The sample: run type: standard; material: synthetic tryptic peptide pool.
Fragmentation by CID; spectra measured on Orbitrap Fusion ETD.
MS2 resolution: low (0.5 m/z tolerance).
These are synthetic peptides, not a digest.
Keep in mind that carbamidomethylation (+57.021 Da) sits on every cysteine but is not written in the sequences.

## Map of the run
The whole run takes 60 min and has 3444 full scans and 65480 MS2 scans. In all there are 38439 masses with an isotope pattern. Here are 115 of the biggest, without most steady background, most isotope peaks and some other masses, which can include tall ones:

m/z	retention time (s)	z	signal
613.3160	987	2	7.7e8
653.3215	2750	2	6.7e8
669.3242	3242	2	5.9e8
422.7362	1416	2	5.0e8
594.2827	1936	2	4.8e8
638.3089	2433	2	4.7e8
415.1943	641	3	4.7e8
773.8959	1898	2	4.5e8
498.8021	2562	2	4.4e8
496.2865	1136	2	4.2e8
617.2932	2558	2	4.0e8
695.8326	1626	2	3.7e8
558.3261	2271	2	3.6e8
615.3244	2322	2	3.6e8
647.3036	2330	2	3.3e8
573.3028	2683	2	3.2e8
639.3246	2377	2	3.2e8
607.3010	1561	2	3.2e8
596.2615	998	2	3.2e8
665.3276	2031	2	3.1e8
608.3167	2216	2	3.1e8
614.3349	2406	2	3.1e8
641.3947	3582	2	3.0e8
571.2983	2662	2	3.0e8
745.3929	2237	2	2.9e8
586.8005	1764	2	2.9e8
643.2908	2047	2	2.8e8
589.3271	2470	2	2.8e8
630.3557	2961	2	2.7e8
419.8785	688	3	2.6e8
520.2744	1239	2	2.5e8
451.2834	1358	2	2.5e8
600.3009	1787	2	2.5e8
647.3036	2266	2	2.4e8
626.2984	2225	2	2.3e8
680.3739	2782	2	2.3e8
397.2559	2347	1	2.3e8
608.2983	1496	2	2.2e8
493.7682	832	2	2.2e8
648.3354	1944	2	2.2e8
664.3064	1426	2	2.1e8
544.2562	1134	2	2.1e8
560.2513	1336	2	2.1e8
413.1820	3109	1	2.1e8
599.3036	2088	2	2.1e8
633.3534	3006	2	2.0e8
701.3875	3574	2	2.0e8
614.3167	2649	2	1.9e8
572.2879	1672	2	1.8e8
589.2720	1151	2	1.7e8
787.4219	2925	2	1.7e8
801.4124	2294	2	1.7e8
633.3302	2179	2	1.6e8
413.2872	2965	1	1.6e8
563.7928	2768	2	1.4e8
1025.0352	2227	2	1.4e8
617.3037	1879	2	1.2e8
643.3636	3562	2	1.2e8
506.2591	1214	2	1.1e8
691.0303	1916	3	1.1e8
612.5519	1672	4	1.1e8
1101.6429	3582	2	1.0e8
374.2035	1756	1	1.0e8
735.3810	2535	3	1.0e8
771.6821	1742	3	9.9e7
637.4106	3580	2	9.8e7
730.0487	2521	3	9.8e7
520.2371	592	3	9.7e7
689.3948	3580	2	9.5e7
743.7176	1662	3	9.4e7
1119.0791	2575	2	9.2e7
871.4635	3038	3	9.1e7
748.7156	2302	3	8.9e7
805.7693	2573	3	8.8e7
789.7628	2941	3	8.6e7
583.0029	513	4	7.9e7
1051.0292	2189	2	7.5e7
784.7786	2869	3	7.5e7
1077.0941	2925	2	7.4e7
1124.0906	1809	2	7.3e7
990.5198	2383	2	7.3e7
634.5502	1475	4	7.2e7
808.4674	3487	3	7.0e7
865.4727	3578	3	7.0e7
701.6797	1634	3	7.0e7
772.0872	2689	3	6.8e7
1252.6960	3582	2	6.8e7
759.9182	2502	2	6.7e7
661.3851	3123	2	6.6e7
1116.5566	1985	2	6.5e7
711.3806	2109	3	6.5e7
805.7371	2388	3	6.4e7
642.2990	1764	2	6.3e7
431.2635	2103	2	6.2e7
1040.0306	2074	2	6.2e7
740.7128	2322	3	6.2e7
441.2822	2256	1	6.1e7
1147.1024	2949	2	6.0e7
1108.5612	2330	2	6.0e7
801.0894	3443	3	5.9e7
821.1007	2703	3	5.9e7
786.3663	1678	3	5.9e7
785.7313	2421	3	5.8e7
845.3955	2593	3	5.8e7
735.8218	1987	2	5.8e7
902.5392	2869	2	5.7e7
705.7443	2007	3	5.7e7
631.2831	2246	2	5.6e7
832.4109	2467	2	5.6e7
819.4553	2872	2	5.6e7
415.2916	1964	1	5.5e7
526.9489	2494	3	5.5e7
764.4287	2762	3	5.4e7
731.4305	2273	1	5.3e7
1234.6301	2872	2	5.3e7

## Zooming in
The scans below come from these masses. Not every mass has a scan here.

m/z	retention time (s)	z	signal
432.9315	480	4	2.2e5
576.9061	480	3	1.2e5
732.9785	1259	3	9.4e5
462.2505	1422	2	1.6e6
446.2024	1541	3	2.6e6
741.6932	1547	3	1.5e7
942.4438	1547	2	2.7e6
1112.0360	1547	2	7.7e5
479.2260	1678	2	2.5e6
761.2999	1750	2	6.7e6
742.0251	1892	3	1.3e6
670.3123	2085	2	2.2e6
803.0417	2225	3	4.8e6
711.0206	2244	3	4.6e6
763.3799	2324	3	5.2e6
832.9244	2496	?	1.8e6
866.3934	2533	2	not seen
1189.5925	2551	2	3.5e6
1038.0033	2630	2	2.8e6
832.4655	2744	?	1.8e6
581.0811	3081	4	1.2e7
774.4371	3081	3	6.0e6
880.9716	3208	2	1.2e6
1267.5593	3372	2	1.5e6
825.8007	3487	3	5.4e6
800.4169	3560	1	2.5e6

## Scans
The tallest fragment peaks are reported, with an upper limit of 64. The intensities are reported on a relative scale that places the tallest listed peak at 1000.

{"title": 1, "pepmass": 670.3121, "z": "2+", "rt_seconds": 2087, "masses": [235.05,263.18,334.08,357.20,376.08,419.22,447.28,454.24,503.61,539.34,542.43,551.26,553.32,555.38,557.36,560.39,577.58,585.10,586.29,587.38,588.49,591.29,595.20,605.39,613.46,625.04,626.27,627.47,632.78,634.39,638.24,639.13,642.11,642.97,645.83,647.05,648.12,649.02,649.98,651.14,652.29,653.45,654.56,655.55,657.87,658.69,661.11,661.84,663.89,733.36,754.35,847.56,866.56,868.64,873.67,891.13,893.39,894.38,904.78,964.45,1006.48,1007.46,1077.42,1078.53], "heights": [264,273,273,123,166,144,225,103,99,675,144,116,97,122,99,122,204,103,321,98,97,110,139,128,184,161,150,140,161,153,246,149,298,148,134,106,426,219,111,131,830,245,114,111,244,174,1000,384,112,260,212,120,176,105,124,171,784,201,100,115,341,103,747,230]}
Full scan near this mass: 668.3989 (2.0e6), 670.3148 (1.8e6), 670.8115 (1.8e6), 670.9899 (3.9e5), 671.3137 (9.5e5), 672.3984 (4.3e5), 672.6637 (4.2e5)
Best hit: YVAICM(ox)PLHYG - almost certain, 99%
Identified fragments: b2 = 263.18, b3 = 334.08, y3 = 376.08, a4 = 419.22, b4 = 447.28, y9++ = 539.34, y5 = 586.29, y5 M+1 = 587.38, parent-H2O++ = 661.11, y6 = 733.36, b6 = 754.35, y7 = 893.39, y7 M+1 = 894.38, b8 = 964.45, y8 = 1006.48, y8 M+1 = 1007.46, y9 = 1077.42, y9 M+1 = 1078.53

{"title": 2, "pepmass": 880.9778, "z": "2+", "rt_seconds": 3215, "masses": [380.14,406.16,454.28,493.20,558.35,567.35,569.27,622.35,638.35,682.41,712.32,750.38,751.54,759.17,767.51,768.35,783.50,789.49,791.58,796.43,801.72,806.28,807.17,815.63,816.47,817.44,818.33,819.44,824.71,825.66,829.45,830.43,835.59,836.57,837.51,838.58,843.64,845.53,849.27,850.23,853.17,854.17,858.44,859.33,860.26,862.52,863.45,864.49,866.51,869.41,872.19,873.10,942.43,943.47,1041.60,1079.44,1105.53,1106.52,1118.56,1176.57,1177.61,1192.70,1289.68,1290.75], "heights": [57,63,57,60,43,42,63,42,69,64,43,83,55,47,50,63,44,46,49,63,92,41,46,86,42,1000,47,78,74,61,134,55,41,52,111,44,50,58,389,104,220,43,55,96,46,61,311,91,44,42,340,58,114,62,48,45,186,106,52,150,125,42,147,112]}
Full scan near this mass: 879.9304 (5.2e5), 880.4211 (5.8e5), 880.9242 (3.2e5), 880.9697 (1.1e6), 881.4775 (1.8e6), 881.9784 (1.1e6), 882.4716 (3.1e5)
Best hit: SATLVLAYLM(ox)LYHHL - almost certain, 99%
Identified fragments: y3 = 406.16, b5-H2O = 454.28, b6-H2O = 567.35, y4 = 569.27, b7-H2O = 638.35, y5 = 682.41, b14++ = 815.63, b8 = 819.44, y6 = 829.45, y6 M+1 = 830.43, y14++ = 837.51, parent-H2O++ = 872.19, y7 = 942.43, y7 M+1 = 943.47, b10 = 1079.44, y8 = 1105.53, y8 M+1 = 1106.52, y9 = 1176.57, y9 M+1 = 1177.61, b11 = 1192.70, y10 = 1289.68, y10 M+1 = 1290.75

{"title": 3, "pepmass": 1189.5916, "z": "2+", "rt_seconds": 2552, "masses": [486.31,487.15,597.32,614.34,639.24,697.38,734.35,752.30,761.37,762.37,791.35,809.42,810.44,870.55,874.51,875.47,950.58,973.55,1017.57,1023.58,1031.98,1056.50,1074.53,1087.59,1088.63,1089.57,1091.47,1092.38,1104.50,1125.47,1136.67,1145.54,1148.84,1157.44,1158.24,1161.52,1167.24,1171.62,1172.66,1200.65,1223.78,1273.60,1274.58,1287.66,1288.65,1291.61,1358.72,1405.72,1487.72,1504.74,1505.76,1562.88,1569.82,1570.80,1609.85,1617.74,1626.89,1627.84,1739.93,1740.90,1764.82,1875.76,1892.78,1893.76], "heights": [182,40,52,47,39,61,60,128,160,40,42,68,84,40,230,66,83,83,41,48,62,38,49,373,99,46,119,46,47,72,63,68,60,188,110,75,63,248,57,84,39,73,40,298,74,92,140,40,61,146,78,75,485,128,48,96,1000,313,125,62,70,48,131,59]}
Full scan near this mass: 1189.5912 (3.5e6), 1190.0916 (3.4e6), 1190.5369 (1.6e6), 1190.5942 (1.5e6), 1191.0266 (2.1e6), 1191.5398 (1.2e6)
Best hit: LSDYCIGPNASINVIM(ox)QPLEK - almost certain, 99%
Identified fragments: y4 = 486.31, y4 M+1 = 487.15, y5-NH3 = 597.32, y5 = 614.34, b5 = 639.24, b6-H2O = 734.35, b6 = 752.30, y6 = 761.37, y6 M+1 = 762.37, b7-H2O = 791.35, b7 = 809.42, y16++ = 870.55, y7 = 874.51, y7 M+1 = 875.47, y17++ = 950.58, y8 = 973.55, y18++ = 1031.98, b10-NH3 = 1074.53, y9 = 1087.59, y9 M+1 = 1088.63, b10 = 1091.47, b10 M+1 = 1092.38, b11-NH3 = 1161.52, y10 = 1200.65, b12-H2O = 1273.60, y11 = 1287.66, y11 M+1 = 1288.65, b12 = 1291.61, y12 = 1358.72, b13 = 1405.72, b14-NH3 = 1487.72, b14 = 1504.74, b14 M+1 = 1505.76, y14 = 1569.82, y14 M+1 = 1570.80, y15-NH3 = 1609.85, b15 = 1617.74, y15 = 1626.89, y15 M+1 = 1627.84, y16 = 1739.93, y16 M+1 = 1740.90, b16 = 1764.82, b17-NH3 = 1875.76, b17 = 1892.78, b17 M+1 = 1893.76

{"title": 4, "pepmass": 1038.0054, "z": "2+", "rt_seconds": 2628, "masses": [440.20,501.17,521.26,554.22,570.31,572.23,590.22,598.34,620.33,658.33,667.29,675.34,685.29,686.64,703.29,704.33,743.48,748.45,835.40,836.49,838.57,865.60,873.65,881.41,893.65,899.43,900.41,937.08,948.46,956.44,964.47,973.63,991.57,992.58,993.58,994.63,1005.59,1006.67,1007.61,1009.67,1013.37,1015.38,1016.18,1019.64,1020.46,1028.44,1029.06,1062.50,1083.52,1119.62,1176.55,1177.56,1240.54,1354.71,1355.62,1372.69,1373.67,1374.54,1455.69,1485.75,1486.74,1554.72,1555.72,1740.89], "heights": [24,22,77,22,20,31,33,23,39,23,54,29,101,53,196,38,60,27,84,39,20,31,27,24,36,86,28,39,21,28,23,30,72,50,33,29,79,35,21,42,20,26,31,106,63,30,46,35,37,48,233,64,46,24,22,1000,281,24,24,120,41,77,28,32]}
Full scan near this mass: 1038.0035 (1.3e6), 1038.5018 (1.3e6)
Best hit: DSSGGWLPVGGGGLSQVSVCR - almost certain, 99%
Identified fragments: y4 = 521.26, b6-H2O = 572.23, b6 = 590.22, y5 = 620.33, a7 = 675.34, b7-H2O = 685.29, b7 = 703.29, b7 M+1 = 704.33, y15++ = 743.48, y6 = 748.45, y7 = 835.40, b9-H2O = 881.41, b9 = 899.43, b9 M+1 = 900.41, y19++ = 937.08, y8 = 948.46, b10 = 956.44, y9 = 1005.59, y9 M+1 = 1006.67, b11 = 1013.37, parent-H2O++ = 1029.06, y10 = 1062.50, y11 = 1119.62, y12 = 1176.55, y12 M+1 = 1177.56, b14 = 1240.54, y14-H2O = 1354.71, y14 = 1372.69, y14 M+1 = 1373.67, b16 = 1455.69, y15 = 1485.75, y15 M+1 = 1486.74, b17 = 1554.72, b17 M+1 = 1555.72, b19 = 1740.89

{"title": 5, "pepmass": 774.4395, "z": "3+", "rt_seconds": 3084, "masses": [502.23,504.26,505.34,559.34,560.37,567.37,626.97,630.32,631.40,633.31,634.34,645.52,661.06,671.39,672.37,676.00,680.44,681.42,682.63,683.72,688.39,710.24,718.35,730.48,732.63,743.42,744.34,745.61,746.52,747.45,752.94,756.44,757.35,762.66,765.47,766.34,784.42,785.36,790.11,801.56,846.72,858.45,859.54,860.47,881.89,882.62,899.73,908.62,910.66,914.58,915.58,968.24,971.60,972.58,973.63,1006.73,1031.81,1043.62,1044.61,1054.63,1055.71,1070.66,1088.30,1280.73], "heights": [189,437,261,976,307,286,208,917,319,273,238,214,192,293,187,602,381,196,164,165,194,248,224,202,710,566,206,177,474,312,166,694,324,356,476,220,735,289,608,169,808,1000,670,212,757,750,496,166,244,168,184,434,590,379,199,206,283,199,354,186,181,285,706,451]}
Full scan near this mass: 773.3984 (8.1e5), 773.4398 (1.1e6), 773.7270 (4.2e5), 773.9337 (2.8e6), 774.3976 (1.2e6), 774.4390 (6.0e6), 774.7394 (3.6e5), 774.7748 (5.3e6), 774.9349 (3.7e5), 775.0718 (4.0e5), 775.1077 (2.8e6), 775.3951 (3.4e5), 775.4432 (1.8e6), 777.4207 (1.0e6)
Best hit: WSLHFLPKLEVLDLAGNQLK - almost certain, 99%
Identified fragments: y4 = 502.23, y5 = 559.34, y5 M+1 = 560.37, y6 = 630.32, y6 M+1 = 631.40, b5 = 671.39, b11++ = 676.00, y18+++ = 683.72, b18+++ = 688.39, b12++ = 732.63, y7 = 743.42, y7 M+1 = 744.34, b6 = 784.42, b6 M+1 = 785.36, b13++ = 790.11, b14++ = 846.72, y8 = 858.45, y8 M+1 = 859.54, b15++ = 881.89, y16++ = 899.73, b16++ = 910.66, y17++ = 968.24, y9 = 971.60, y9 M+1 = 972.58, b18++ = 1031.81, y10 = 1070.66, b19++ = 1088.30

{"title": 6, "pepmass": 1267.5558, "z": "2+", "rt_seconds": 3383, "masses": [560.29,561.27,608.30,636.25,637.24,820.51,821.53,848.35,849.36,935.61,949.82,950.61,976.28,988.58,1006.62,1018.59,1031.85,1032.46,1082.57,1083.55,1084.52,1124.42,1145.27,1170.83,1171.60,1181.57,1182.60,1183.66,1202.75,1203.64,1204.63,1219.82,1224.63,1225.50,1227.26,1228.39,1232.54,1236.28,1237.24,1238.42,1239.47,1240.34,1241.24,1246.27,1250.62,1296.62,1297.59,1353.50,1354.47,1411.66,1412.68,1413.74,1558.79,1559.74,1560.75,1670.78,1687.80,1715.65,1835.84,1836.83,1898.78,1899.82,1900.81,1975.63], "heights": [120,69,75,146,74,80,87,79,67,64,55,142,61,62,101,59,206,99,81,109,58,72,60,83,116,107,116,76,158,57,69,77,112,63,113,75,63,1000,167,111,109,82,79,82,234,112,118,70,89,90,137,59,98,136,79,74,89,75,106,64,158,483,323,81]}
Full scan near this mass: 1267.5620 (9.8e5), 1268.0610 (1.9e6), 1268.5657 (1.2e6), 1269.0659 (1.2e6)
Best hit: MPEDYPDQFDDVM(ox)DFIQATIK - almost certain, 99%
Identified fragments: y5 = 560.29, a5 = 608.30, b5 = 636.25, b5 M+1 = 637.24, y7 = 820.51, b7 = 848.35, y8 = 935.61, y16++ = 949.82, b8 = 976.28, y9 = 1082.57, y10 = 1181.57, y11 = 1296.62, b11 = 1353.50, y12 = 1411.66, y13 = 1558.79, y16 = 1898.78

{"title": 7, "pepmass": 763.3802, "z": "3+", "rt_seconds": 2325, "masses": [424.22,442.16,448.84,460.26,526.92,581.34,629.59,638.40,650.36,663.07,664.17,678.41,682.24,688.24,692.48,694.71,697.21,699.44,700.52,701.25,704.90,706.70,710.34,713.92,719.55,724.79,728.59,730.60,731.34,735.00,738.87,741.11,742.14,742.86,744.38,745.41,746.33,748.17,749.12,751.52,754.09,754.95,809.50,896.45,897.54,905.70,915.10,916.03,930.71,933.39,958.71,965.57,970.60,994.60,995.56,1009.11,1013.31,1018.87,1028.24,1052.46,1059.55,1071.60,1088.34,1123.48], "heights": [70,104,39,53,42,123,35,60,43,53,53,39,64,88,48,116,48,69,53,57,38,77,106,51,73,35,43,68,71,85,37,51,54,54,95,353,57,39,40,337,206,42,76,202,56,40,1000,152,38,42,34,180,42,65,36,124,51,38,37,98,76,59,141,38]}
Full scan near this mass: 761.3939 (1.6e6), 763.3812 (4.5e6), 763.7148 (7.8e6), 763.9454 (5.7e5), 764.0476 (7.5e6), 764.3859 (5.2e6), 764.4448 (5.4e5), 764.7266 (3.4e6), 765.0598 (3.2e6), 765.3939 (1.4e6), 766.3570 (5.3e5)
Best hit: LGTSTPCDSFGIGVSVEPHLSK - almost certain, 99%
Identified fragments: b5-H2O = 442.16, b5 = 460.26, y5 = 581.34, y6 = 710.34, y7 = 809.50, y8 = 896.45, y8 M+1 = 897.54, y17++ = 915.10, y18++ = 965.57, y19++ = 1009.11, y10 = 1052.46, y20++ = 1059.55, b21++ = 1071.60, y21++ = 1088.34, b11 = 1123.48

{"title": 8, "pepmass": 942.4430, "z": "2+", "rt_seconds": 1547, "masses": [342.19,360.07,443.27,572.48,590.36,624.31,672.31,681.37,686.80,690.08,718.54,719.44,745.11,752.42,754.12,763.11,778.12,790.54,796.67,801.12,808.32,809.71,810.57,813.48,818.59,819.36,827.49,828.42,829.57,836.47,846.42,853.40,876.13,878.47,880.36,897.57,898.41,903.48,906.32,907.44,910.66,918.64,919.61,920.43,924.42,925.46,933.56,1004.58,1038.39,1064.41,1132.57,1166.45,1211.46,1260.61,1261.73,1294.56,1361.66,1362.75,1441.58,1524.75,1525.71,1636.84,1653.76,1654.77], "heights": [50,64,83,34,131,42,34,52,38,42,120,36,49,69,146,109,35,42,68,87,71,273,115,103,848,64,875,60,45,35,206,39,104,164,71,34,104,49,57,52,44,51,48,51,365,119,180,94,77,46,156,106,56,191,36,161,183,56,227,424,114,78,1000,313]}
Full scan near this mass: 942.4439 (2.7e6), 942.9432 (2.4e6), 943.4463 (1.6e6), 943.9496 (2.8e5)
Best hit: KNTVFQQGTQQTYEPD - almost certain, 99%
Identified fragments: y3-H2O = 342.19, y3 = 360.07, b4 = 443.27, b5 = 590.36, y5 = 624.31, b12++ = 681.37, b6 = 718.54, b6 M+1 = 719.44, y6 = 752.42, b13++ = 763.11, b14++ = 827.49, b7 = 846.42, b15++ = 876.13, y7 = 880.36, b8 = 903.48, parent-H2O++ = 933.56, b9 = 1004.58, y9 = 1038.39, b10 = 1132.57, y10 = 1166.45, b11 = 1260.61, b11 M+1 = 1261.73, y11 = 1294.56, b12 = 1361.66, b12 M+1 = 1362.75, y12 = 1441.58, b13 = 1524.75, b13 M+1 = 1525.71, b14-NH3 = 1636.84, b14 = 1653.76, b14 M+1 = 1654.77

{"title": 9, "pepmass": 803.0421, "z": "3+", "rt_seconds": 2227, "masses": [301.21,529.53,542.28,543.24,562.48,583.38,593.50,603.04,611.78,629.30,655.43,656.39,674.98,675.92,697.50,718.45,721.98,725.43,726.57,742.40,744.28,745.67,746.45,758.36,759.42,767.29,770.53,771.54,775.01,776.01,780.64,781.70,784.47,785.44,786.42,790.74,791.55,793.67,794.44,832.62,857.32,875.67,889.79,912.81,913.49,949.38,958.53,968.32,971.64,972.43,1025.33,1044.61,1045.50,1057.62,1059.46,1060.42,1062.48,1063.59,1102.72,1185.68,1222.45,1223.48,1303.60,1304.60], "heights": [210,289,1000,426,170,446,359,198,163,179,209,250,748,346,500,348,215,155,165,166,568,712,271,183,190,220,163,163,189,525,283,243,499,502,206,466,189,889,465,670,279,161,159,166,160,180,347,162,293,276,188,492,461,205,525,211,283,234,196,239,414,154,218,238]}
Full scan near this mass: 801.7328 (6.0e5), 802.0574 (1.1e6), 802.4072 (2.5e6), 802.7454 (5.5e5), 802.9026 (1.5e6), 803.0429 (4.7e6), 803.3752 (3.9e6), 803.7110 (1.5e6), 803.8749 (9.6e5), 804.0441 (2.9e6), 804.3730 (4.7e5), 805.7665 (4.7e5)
Best hit: RLAEIPYDVQYSDIDYM(ox)DGK - almost certain, 99%
Identified fragments: y3-H2O = 301.21, b9++ = 529.53, b5 = 583.38, b10++ = 593.50, y10++ = 611.78, y5 = 629.30, b11++ = 674.98, b12++ = 718.45, y12++ = 725.43, y6 = 744.28, b13++ = 776.01, b14++ = 832.62, y7 = 857.32, y15++ = 912.81, b8 = 958.53, b16++ = 971.64, y8 = 972.43, b9 = 1057.62, y9 = 1059.46, y9 M+1 = 1060.42, b18++ = 1102.72, b10 = 1185.68, y10 = 1222.45, y10 M+1 = 1223.48

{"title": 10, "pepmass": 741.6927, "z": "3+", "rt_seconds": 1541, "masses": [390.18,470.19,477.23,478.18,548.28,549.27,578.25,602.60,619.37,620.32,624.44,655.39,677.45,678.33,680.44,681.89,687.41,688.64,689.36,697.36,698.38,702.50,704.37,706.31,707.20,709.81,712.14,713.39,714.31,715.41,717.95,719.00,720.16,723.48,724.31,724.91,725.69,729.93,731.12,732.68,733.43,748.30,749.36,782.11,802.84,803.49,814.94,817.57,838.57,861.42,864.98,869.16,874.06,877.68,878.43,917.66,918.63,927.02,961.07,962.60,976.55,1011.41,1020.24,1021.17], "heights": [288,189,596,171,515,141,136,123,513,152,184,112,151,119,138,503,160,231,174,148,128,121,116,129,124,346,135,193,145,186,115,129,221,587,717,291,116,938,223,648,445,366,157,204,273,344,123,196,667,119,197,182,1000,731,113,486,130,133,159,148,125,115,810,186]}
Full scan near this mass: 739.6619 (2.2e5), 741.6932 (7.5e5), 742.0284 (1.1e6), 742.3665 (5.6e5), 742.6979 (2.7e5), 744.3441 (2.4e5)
Best hit: AIDAVPHGTQEQDIEAASSQR - almost certain, 99%
Identified fragments: y3 = 390.18, b5 = 470.19, y4 = 477.23, y4 M+1 = 478.18, y5 = 548.28, y6 = 619.37, y6 M+1 = 620.32, b12++ = 624.44, b7 = 704.37, y7 = 748.30, y7 M+1 = 749.36, b15++ = 802.84, b16++ = 838.57, y8 = 861.42, b17++ = 874.06, y16++ = 877.68, b18++ = 917.66, y17++ = 927.02, b19++ = 961.07, y18++ = 962.60, y9 = 976.55, y19++ = 1020.24

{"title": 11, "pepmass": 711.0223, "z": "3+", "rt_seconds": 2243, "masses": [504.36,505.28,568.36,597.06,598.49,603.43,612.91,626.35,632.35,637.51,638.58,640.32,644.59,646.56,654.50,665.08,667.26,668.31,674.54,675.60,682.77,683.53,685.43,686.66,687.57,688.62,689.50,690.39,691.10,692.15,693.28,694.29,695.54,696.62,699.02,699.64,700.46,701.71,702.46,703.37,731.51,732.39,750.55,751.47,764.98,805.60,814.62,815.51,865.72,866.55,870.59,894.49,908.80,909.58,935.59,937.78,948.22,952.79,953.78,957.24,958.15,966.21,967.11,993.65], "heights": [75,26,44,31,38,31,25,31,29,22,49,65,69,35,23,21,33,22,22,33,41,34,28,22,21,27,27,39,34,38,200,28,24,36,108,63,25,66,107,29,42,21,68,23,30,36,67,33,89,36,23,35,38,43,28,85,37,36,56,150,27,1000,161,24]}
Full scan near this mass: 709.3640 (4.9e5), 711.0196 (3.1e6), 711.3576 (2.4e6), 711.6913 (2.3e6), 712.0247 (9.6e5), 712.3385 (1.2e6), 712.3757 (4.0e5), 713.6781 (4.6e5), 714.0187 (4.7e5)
Best hit: AEGGSTEAHVGPGSYQVPFLK - almost certain, 99%
Identified fragments: y4 = 504.36, y4 M+1 = 505.28, y5 = 603.43, b7 = 632.35, y6 = 731.51, y6 M+1 = 732.39, y16++ = 865.72, y7 = 894.49, y18++ = 937.78, y19-H2O++ = 957.24, y19++ = 966.21

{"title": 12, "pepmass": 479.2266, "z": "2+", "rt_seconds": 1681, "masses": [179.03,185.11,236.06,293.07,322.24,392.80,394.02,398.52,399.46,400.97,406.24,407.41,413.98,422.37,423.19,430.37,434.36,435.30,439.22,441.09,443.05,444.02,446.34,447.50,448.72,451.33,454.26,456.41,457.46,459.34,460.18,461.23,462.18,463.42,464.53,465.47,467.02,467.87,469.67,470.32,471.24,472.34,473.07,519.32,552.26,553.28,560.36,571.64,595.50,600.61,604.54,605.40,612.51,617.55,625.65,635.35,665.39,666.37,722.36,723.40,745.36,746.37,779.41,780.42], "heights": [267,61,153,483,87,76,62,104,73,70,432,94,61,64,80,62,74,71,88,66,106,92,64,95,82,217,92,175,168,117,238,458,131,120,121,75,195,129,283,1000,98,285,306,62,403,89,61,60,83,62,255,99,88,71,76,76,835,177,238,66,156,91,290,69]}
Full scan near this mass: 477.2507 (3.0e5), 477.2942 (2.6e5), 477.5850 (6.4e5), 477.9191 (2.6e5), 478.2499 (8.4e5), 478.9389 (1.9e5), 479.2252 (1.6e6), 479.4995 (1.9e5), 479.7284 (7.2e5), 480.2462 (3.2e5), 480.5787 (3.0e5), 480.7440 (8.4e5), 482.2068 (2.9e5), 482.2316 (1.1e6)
Best hit: DSHVLLGGC - almost certain, 99%
Identified fragments: y1 = 179.03, b2-H2O = 185.11, y2 = 236.06, y3 = 293.07, y4 = 406.24, y4 M+1 = 407.41, b4 = 439.22, parent-H2O++ = 470.32, y5 = 519.32, b5 = 552.26, b5 M+1 = 553.28, b6 = 665.39, b6 M+1 = 666.37, b7 = 722.36, b7 M+1 = 723.40, b8 = 779.41, b8 M+1 = 780.42

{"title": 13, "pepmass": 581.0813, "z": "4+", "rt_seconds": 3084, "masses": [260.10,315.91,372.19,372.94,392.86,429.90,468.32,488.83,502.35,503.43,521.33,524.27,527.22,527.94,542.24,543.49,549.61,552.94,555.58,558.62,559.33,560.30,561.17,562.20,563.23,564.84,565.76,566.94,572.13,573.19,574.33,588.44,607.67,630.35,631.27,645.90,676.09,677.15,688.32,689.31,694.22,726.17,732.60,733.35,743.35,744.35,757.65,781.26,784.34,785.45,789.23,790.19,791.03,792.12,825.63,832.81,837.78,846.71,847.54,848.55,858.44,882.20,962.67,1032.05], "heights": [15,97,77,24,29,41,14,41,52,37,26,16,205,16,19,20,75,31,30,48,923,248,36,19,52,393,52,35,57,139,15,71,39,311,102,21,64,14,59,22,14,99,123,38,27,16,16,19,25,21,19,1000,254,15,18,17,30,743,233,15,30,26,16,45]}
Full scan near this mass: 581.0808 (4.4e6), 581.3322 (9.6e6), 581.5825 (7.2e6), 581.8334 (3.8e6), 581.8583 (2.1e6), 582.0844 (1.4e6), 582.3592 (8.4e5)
The same neutral mass as scan 5, at another charge and at about the same time. Recurring here: scan 5's b13++, b14++, b15++, y4, y5, y6, y7 and y8.
Best hit: WSLHFLPKLEVLDLAGNQLK - almost certain, 99%
Identified fragments: y6++ = 315.91, b6++ = 392.86, y8++ = 429.90, y4 = 502.35, y5 = 559.33, y5 M+1 = 560.30, b14+++ = 564.84, y6 = 630.35, y6 M+1 = 631.27, b11++ = 676.09, b19+++ or y7-NH3 = 726.17, b12++ = 732.60, y7 = 743.35, y7 M+1 = 744.35, b6 = 784.34, b13++ = 790.19, b14++ = 846.71, y8 = 858.44, b15++ = 882.20

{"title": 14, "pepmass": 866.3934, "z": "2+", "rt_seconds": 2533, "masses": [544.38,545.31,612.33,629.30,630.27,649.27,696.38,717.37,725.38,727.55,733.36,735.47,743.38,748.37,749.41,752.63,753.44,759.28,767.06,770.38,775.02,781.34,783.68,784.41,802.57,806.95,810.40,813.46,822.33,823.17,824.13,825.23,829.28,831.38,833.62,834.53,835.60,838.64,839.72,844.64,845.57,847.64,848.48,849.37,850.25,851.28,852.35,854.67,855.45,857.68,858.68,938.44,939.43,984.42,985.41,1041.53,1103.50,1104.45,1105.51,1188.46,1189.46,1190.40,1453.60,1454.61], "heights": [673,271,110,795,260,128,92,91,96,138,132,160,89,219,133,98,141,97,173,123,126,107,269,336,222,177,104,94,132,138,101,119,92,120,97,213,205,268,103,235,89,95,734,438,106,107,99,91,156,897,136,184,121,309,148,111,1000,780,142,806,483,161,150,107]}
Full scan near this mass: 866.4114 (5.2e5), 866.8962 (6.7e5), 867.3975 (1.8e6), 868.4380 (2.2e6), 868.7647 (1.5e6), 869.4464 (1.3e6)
Best hit: IEEEQPEEGM(ox)PPAIF - highly likely, 90%
Identified fragments: y5 = 544.38, y5 M+1 = 545.31, b5-NH3 = 612.33, b5 = 629.30, b5 M+1 = 630.27, y7 = 748.37, y7 M+1 = 749.41, b7 = 855.45, parent-H2O++ = 857.68, b8 = 984.42, b8 M+1 = 985.41, b9 = 1041.53, y10 = 1103.50, y10 M+1 = 1104.45, b10 = 1188.46, b10 M+1 = 1189.46, b13 = 1453.60, b13 M+1 = 1454.61

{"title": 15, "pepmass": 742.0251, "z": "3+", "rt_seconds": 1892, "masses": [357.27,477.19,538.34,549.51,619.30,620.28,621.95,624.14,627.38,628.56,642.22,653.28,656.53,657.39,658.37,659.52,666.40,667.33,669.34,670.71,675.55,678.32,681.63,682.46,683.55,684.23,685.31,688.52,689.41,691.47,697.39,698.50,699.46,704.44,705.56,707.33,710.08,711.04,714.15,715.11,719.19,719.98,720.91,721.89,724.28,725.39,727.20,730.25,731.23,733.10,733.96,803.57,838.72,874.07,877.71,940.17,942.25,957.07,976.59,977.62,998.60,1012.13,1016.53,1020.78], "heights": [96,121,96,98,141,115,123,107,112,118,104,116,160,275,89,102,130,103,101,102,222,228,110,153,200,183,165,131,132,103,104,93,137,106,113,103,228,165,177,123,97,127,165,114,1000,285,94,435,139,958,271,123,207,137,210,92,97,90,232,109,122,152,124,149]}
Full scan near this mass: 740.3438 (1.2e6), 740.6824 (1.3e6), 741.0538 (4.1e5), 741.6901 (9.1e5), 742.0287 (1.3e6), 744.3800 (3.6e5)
Best hit: AIDAVPHGTQEQDIEAASSQR with an M+1 precursor - about even, 40% or AIDAVPHGTQEQ(deam)DIEAASSQR - less likely, 20% or AIDAVPHGTQ(deam)EQDIEAASSQR - less likely, 15% or something unlisted - less likely, 25%
Identified fragments (best match): y4 = 477.19, y6 = 619.30, y12++ or b13++ = 681.63, b7 = 704.44, y7-H2O or b14-NH3++ = 730.25, b16++ = 838.72, b17++ = 874.07, y16++ = 877.71, y9 = 976.59, y9 M+1 = 977.62

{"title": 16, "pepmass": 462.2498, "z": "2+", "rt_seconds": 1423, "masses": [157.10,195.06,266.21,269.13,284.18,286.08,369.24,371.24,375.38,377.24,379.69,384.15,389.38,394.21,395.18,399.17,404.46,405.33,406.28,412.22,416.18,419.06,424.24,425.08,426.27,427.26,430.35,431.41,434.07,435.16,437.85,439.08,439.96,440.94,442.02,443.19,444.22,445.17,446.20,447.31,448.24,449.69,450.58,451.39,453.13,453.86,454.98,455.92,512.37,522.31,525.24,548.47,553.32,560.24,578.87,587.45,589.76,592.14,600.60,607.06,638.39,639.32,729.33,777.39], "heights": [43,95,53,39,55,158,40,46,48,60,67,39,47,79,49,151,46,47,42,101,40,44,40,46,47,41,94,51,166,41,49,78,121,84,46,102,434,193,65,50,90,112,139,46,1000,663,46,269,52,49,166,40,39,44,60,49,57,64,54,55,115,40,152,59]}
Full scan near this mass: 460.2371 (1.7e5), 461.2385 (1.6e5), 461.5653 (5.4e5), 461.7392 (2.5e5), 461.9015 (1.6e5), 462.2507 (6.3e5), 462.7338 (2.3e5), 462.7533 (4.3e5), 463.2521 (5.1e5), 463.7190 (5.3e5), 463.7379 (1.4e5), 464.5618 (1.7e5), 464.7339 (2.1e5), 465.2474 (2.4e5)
Best hit: unknown

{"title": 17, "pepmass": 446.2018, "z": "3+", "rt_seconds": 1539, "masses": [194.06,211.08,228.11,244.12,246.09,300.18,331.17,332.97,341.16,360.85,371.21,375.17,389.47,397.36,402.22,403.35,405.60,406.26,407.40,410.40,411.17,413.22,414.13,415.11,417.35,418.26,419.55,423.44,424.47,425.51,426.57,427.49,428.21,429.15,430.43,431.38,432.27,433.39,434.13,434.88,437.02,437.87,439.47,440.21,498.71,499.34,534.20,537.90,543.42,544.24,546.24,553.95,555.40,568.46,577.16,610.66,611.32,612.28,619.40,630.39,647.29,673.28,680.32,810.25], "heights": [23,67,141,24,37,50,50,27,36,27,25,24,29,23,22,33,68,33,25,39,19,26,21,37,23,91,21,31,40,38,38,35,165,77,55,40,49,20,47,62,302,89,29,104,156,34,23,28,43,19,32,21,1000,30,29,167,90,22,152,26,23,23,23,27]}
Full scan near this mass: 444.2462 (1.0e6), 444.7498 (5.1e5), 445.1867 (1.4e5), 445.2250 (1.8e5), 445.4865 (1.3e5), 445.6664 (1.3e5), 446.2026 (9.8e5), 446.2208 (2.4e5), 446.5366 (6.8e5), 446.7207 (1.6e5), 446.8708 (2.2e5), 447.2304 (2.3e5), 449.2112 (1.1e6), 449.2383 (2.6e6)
Best hit: VQLWHEEDSGH - almost certain, 99%
Identified fragments: b2 = 228.11, y3 = 300.18, b3 = 341.16, y4 = 415.11, parent-H2O+++ = 440.21, y8++ = 498.71, y5 = 544.24, y9++ = 555.40, y10-H2O++ or y10-NH3++ = 610.66, y10++ = 619.40, y6 = 673.28, y7 = 810.25

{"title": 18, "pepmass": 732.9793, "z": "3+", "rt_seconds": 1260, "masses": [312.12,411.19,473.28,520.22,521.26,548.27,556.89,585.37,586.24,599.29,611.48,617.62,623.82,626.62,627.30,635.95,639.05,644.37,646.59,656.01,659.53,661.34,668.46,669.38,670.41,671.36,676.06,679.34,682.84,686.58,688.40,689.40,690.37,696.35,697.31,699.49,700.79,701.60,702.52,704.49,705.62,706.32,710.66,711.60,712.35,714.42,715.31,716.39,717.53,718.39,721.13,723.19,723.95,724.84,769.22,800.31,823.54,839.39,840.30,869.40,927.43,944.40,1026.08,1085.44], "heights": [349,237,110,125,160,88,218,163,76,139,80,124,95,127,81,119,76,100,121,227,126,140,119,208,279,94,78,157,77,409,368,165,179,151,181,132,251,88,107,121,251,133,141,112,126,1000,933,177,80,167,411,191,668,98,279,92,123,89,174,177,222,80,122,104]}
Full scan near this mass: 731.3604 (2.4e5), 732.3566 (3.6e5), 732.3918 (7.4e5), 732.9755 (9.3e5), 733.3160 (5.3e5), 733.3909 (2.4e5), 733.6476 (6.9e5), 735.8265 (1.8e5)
Best hit: unassigned

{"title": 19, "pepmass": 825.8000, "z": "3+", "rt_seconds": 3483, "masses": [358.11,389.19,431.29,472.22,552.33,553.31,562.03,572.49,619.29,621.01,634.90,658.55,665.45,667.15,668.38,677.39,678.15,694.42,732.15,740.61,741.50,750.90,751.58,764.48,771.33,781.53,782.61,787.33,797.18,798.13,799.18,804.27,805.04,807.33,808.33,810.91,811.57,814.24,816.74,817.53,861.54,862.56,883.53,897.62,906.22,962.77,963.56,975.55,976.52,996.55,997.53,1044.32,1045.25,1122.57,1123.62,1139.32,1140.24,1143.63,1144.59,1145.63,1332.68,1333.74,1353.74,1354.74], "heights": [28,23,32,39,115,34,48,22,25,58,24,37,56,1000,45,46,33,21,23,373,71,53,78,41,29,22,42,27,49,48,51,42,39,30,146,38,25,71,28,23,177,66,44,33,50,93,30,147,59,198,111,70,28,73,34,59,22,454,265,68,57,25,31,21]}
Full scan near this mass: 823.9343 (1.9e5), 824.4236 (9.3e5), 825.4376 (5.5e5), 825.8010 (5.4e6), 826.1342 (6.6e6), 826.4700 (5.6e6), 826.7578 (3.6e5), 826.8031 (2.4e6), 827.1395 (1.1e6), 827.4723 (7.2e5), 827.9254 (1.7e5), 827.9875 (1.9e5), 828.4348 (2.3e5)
Best hit: VVSLFHTVIFPLM(ox)NPVIYTLR - almost certain, 99%
Identified fragments: y3 = 389.19, y7++ = 431.29, y4 = 552.33, y4 M+1 = 553.31, b10++ = 572.49, b11++ = 621.01, y11++ = 667.15, b12++ = 677.39, y12++ = 740.61, b13++ = 750.90, y6 = 764.48, b14++ = 808.33, y7 = 861.54, y7 M+1 = 862.56, b8 = 883.53, b17++ = 962.77, y8 = 975.55, y8 M+1 = 976.52, b9 = 996.55, b9 M+1 = 997.53, y9 = 1122.57, y9 M+1 = 1123.62, b10 = 1143.63, b10 M+1 = 1144.59, y11 = 1332.68, y11 M+1 = 1333.74, b12 = 1353.74, b12 M+1 = 1354.74

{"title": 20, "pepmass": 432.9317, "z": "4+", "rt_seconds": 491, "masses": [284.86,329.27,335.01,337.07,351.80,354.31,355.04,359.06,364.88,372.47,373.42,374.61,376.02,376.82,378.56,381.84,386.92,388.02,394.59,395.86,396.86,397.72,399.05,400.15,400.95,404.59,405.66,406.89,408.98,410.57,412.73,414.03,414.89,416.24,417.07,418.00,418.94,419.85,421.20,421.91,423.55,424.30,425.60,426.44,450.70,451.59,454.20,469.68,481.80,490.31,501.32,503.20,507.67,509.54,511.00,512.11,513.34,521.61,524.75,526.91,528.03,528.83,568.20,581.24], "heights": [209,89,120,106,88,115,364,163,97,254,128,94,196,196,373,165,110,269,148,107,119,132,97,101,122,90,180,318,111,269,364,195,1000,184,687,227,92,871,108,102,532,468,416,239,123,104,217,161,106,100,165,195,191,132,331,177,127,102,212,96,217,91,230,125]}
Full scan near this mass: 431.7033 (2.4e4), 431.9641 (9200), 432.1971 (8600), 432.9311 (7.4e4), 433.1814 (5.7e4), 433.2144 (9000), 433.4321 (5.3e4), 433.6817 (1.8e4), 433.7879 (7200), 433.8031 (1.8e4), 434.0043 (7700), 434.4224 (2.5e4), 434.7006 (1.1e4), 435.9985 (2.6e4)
Best hit: FHGGKSHYSCGGCM(ox)K - almost certain, 99%
Identified fragments: b4 = 399.05, b11+++ = 406.89, y3 = 454.20, b9++ = 501.32, y4 = 511.00, y5 = 568.20

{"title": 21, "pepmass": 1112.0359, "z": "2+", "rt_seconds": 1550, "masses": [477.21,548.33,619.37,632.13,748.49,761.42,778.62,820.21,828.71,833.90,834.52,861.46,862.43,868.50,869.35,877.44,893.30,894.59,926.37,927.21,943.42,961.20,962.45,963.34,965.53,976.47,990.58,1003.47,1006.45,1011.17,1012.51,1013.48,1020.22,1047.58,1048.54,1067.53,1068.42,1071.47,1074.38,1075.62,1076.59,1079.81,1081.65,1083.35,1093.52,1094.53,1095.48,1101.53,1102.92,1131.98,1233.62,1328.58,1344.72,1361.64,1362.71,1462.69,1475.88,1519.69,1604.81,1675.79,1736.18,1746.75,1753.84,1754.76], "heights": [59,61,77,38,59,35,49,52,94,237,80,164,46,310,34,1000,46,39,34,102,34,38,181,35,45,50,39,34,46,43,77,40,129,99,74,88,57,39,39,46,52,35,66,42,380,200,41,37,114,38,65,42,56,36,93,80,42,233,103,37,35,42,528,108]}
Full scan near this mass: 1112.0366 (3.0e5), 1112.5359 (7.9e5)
The same neutral mass as scan 10, at another charge and at about the same time. The peaks in common include that scan's y6, y7, y8, y9, y16++, y17++, y18++ and y19++.
Best hit: AIDAVPHGTQEQDIEAASSQR - almost certain, 99%
Identified fragments: y4 = 477.21, y5 = 548.33, y6 = 619.37, y7 = 748.49, b8 = 761.42, a9 = 834.52, y8 = 861.46, b9 = 862.43, y16-H2O++ = 868.50, y16++ = 877.44, y17++ = 927.21, y18++ = 962.45, y9 = 976.47, b10 = 990.58, y19++ = 1020.22, y20-H2O++ = 1067.53, y20++ = 1076.59, b11-H2O = 1101.53, parent-H2O++ = 1102.92, y11 = 1233.62, y12 = 1361.64, b13 = 1362.71, y13 = 1462.69, b14 = 1475.88, y14 = 1519.69, b15 = 1604.81, b16 = 1675.79, b17 = 1746.75, y16 = 1753.84, y16 M+1 = 1754.76

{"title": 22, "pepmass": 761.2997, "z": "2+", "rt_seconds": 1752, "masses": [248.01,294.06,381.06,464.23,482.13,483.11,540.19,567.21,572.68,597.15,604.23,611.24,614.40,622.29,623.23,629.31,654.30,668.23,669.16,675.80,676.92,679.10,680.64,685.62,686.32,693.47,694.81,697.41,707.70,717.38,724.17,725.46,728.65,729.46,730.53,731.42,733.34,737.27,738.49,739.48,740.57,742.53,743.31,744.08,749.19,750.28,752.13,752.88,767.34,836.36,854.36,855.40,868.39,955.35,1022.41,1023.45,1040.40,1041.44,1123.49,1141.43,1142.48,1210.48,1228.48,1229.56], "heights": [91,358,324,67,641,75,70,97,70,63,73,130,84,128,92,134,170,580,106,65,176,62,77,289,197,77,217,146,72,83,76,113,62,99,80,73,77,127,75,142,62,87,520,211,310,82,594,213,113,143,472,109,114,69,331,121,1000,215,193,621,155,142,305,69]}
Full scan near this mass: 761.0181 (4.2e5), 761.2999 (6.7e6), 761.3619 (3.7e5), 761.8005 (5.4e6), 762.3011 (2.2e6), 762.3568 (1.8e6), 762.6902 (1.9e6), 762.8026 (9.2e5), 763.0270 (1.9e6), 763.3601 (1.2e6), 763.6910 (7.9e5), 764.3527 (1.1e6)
Best hit: AQHDDSLSWTSCD - almost certain, 99%
Identified fragments: y2 = 294.06, y3 = 381.06, y4-H2O = 464.23, y4 = 482.13, y4 M+1 = 483.11, b5 = 567.21, b6 = 654.30, y5 = 668.23, y5 M+1 = 669.16, b12++ = 694.81, y6-H2O = 737.27, parent-H2O++ = 752.13, b7 = 767.34, b8-H2O = 836.36, b8 = 854.36, b8 M+1 = 855.40, y7 = 868.39, y8 = 955.35, b9-H2O = 1022.41, b9-H2O M+1 = 1023.45, b9 = 1040.40, b9 M+1 = 1041.44, b10-H2O = 1123.49, b10 = 1141.43, b10 M+1 = 1142.48, b11-H2O = 1210.48, b11 = 1228.48, b11 M+1 = 1229.56

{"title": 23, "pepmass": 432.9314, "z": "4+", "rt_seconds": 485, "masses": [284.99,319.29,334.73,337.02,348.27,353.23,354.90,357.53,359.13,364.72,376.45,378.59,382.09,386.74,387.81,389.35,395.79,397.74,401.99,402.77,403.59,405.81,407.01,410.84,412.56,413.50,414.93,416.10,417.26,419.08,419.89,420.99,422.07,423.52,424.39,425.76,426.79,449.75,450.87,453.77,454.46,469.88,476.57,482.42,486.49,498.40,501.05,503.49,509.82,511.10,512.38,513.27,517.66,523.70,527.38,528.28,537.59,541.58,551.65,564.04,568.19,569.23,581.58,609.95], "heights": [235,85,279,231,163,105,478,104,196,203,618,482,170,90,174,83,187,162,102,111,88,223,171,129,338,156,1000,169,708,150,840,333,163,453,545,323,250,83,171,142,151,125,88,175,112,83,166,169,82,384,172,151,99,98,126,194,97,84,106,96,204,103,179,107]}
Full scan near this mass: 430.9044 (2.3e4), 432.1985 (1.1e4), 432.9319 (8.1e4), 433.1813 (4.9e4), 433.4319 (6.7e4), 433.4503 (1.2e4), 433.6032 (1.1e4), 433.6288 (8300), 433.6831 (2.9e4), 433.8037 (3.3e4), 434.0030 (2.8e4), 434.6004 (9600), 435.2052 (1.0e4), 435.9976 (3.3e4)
Best hit: FHGGKSHYSCGGCM(ox)K - almost certain, 99%
Identified fragments: b2 = 284.99, b7++ = 376.45, y4 = 511.10, y5 = 568.19, y5 M+1 = 569.23

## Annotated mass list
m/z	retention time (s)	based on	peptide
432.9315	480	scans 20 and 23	FHGGKSHYSCGGCM(ox)K
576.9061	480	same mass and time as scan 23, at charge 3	FHGGKSHYSCGGCM(ox)K
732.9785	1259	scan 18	unknown
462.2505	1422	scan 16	unknown
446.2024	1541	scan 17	VQLWHEEDSGH
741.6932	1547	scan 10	AIDAVPHGTQEQDIEAASSQR
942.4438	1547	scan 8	KNTVFQQGTQQTYEPD
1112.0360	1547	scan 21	AIDAVPHGTQEQDIEAASSQR
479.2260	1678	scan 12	DSHVLLGGC
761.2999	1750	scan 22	AQHDDSLSWTSCD
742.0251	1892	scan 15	AIDAVPHGTQEQDIEAASSQR with an M+1 precursor (only a guess)
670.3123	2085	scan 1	YVAICM(ox)PLHYG
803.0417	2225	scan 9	RLAEIPYDVQYSDIDYM(ox)DGK
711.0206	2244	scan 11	AEGGSTEAHVGPGSYQVPFLK
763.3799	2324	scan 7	LGTSTPCDSFGIGVSVEPHLSK
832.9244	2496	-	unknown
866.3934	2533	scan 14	IEEEQPEEGM(ox)PPAIF
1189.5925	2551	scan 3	LSDYCIGPNASINVIM(ox)QPLEK
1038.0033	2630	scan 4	DSSGGWLPVGGGGLSQVSVCR
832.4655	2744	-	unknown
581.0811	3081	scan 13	WSLHFLPKLEVLDLAGNQLK
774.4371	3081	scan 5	WSLHFLPKLEVLDLAGNQLK
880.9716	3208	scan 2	SATLVLAYLM(ox)LYHHL
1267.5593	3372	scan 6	MPEDYPDQFDDVM(ox)DFIQATIK
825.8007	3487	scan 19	VVSLFHTVIFPLM(ox)NPVIYTLR
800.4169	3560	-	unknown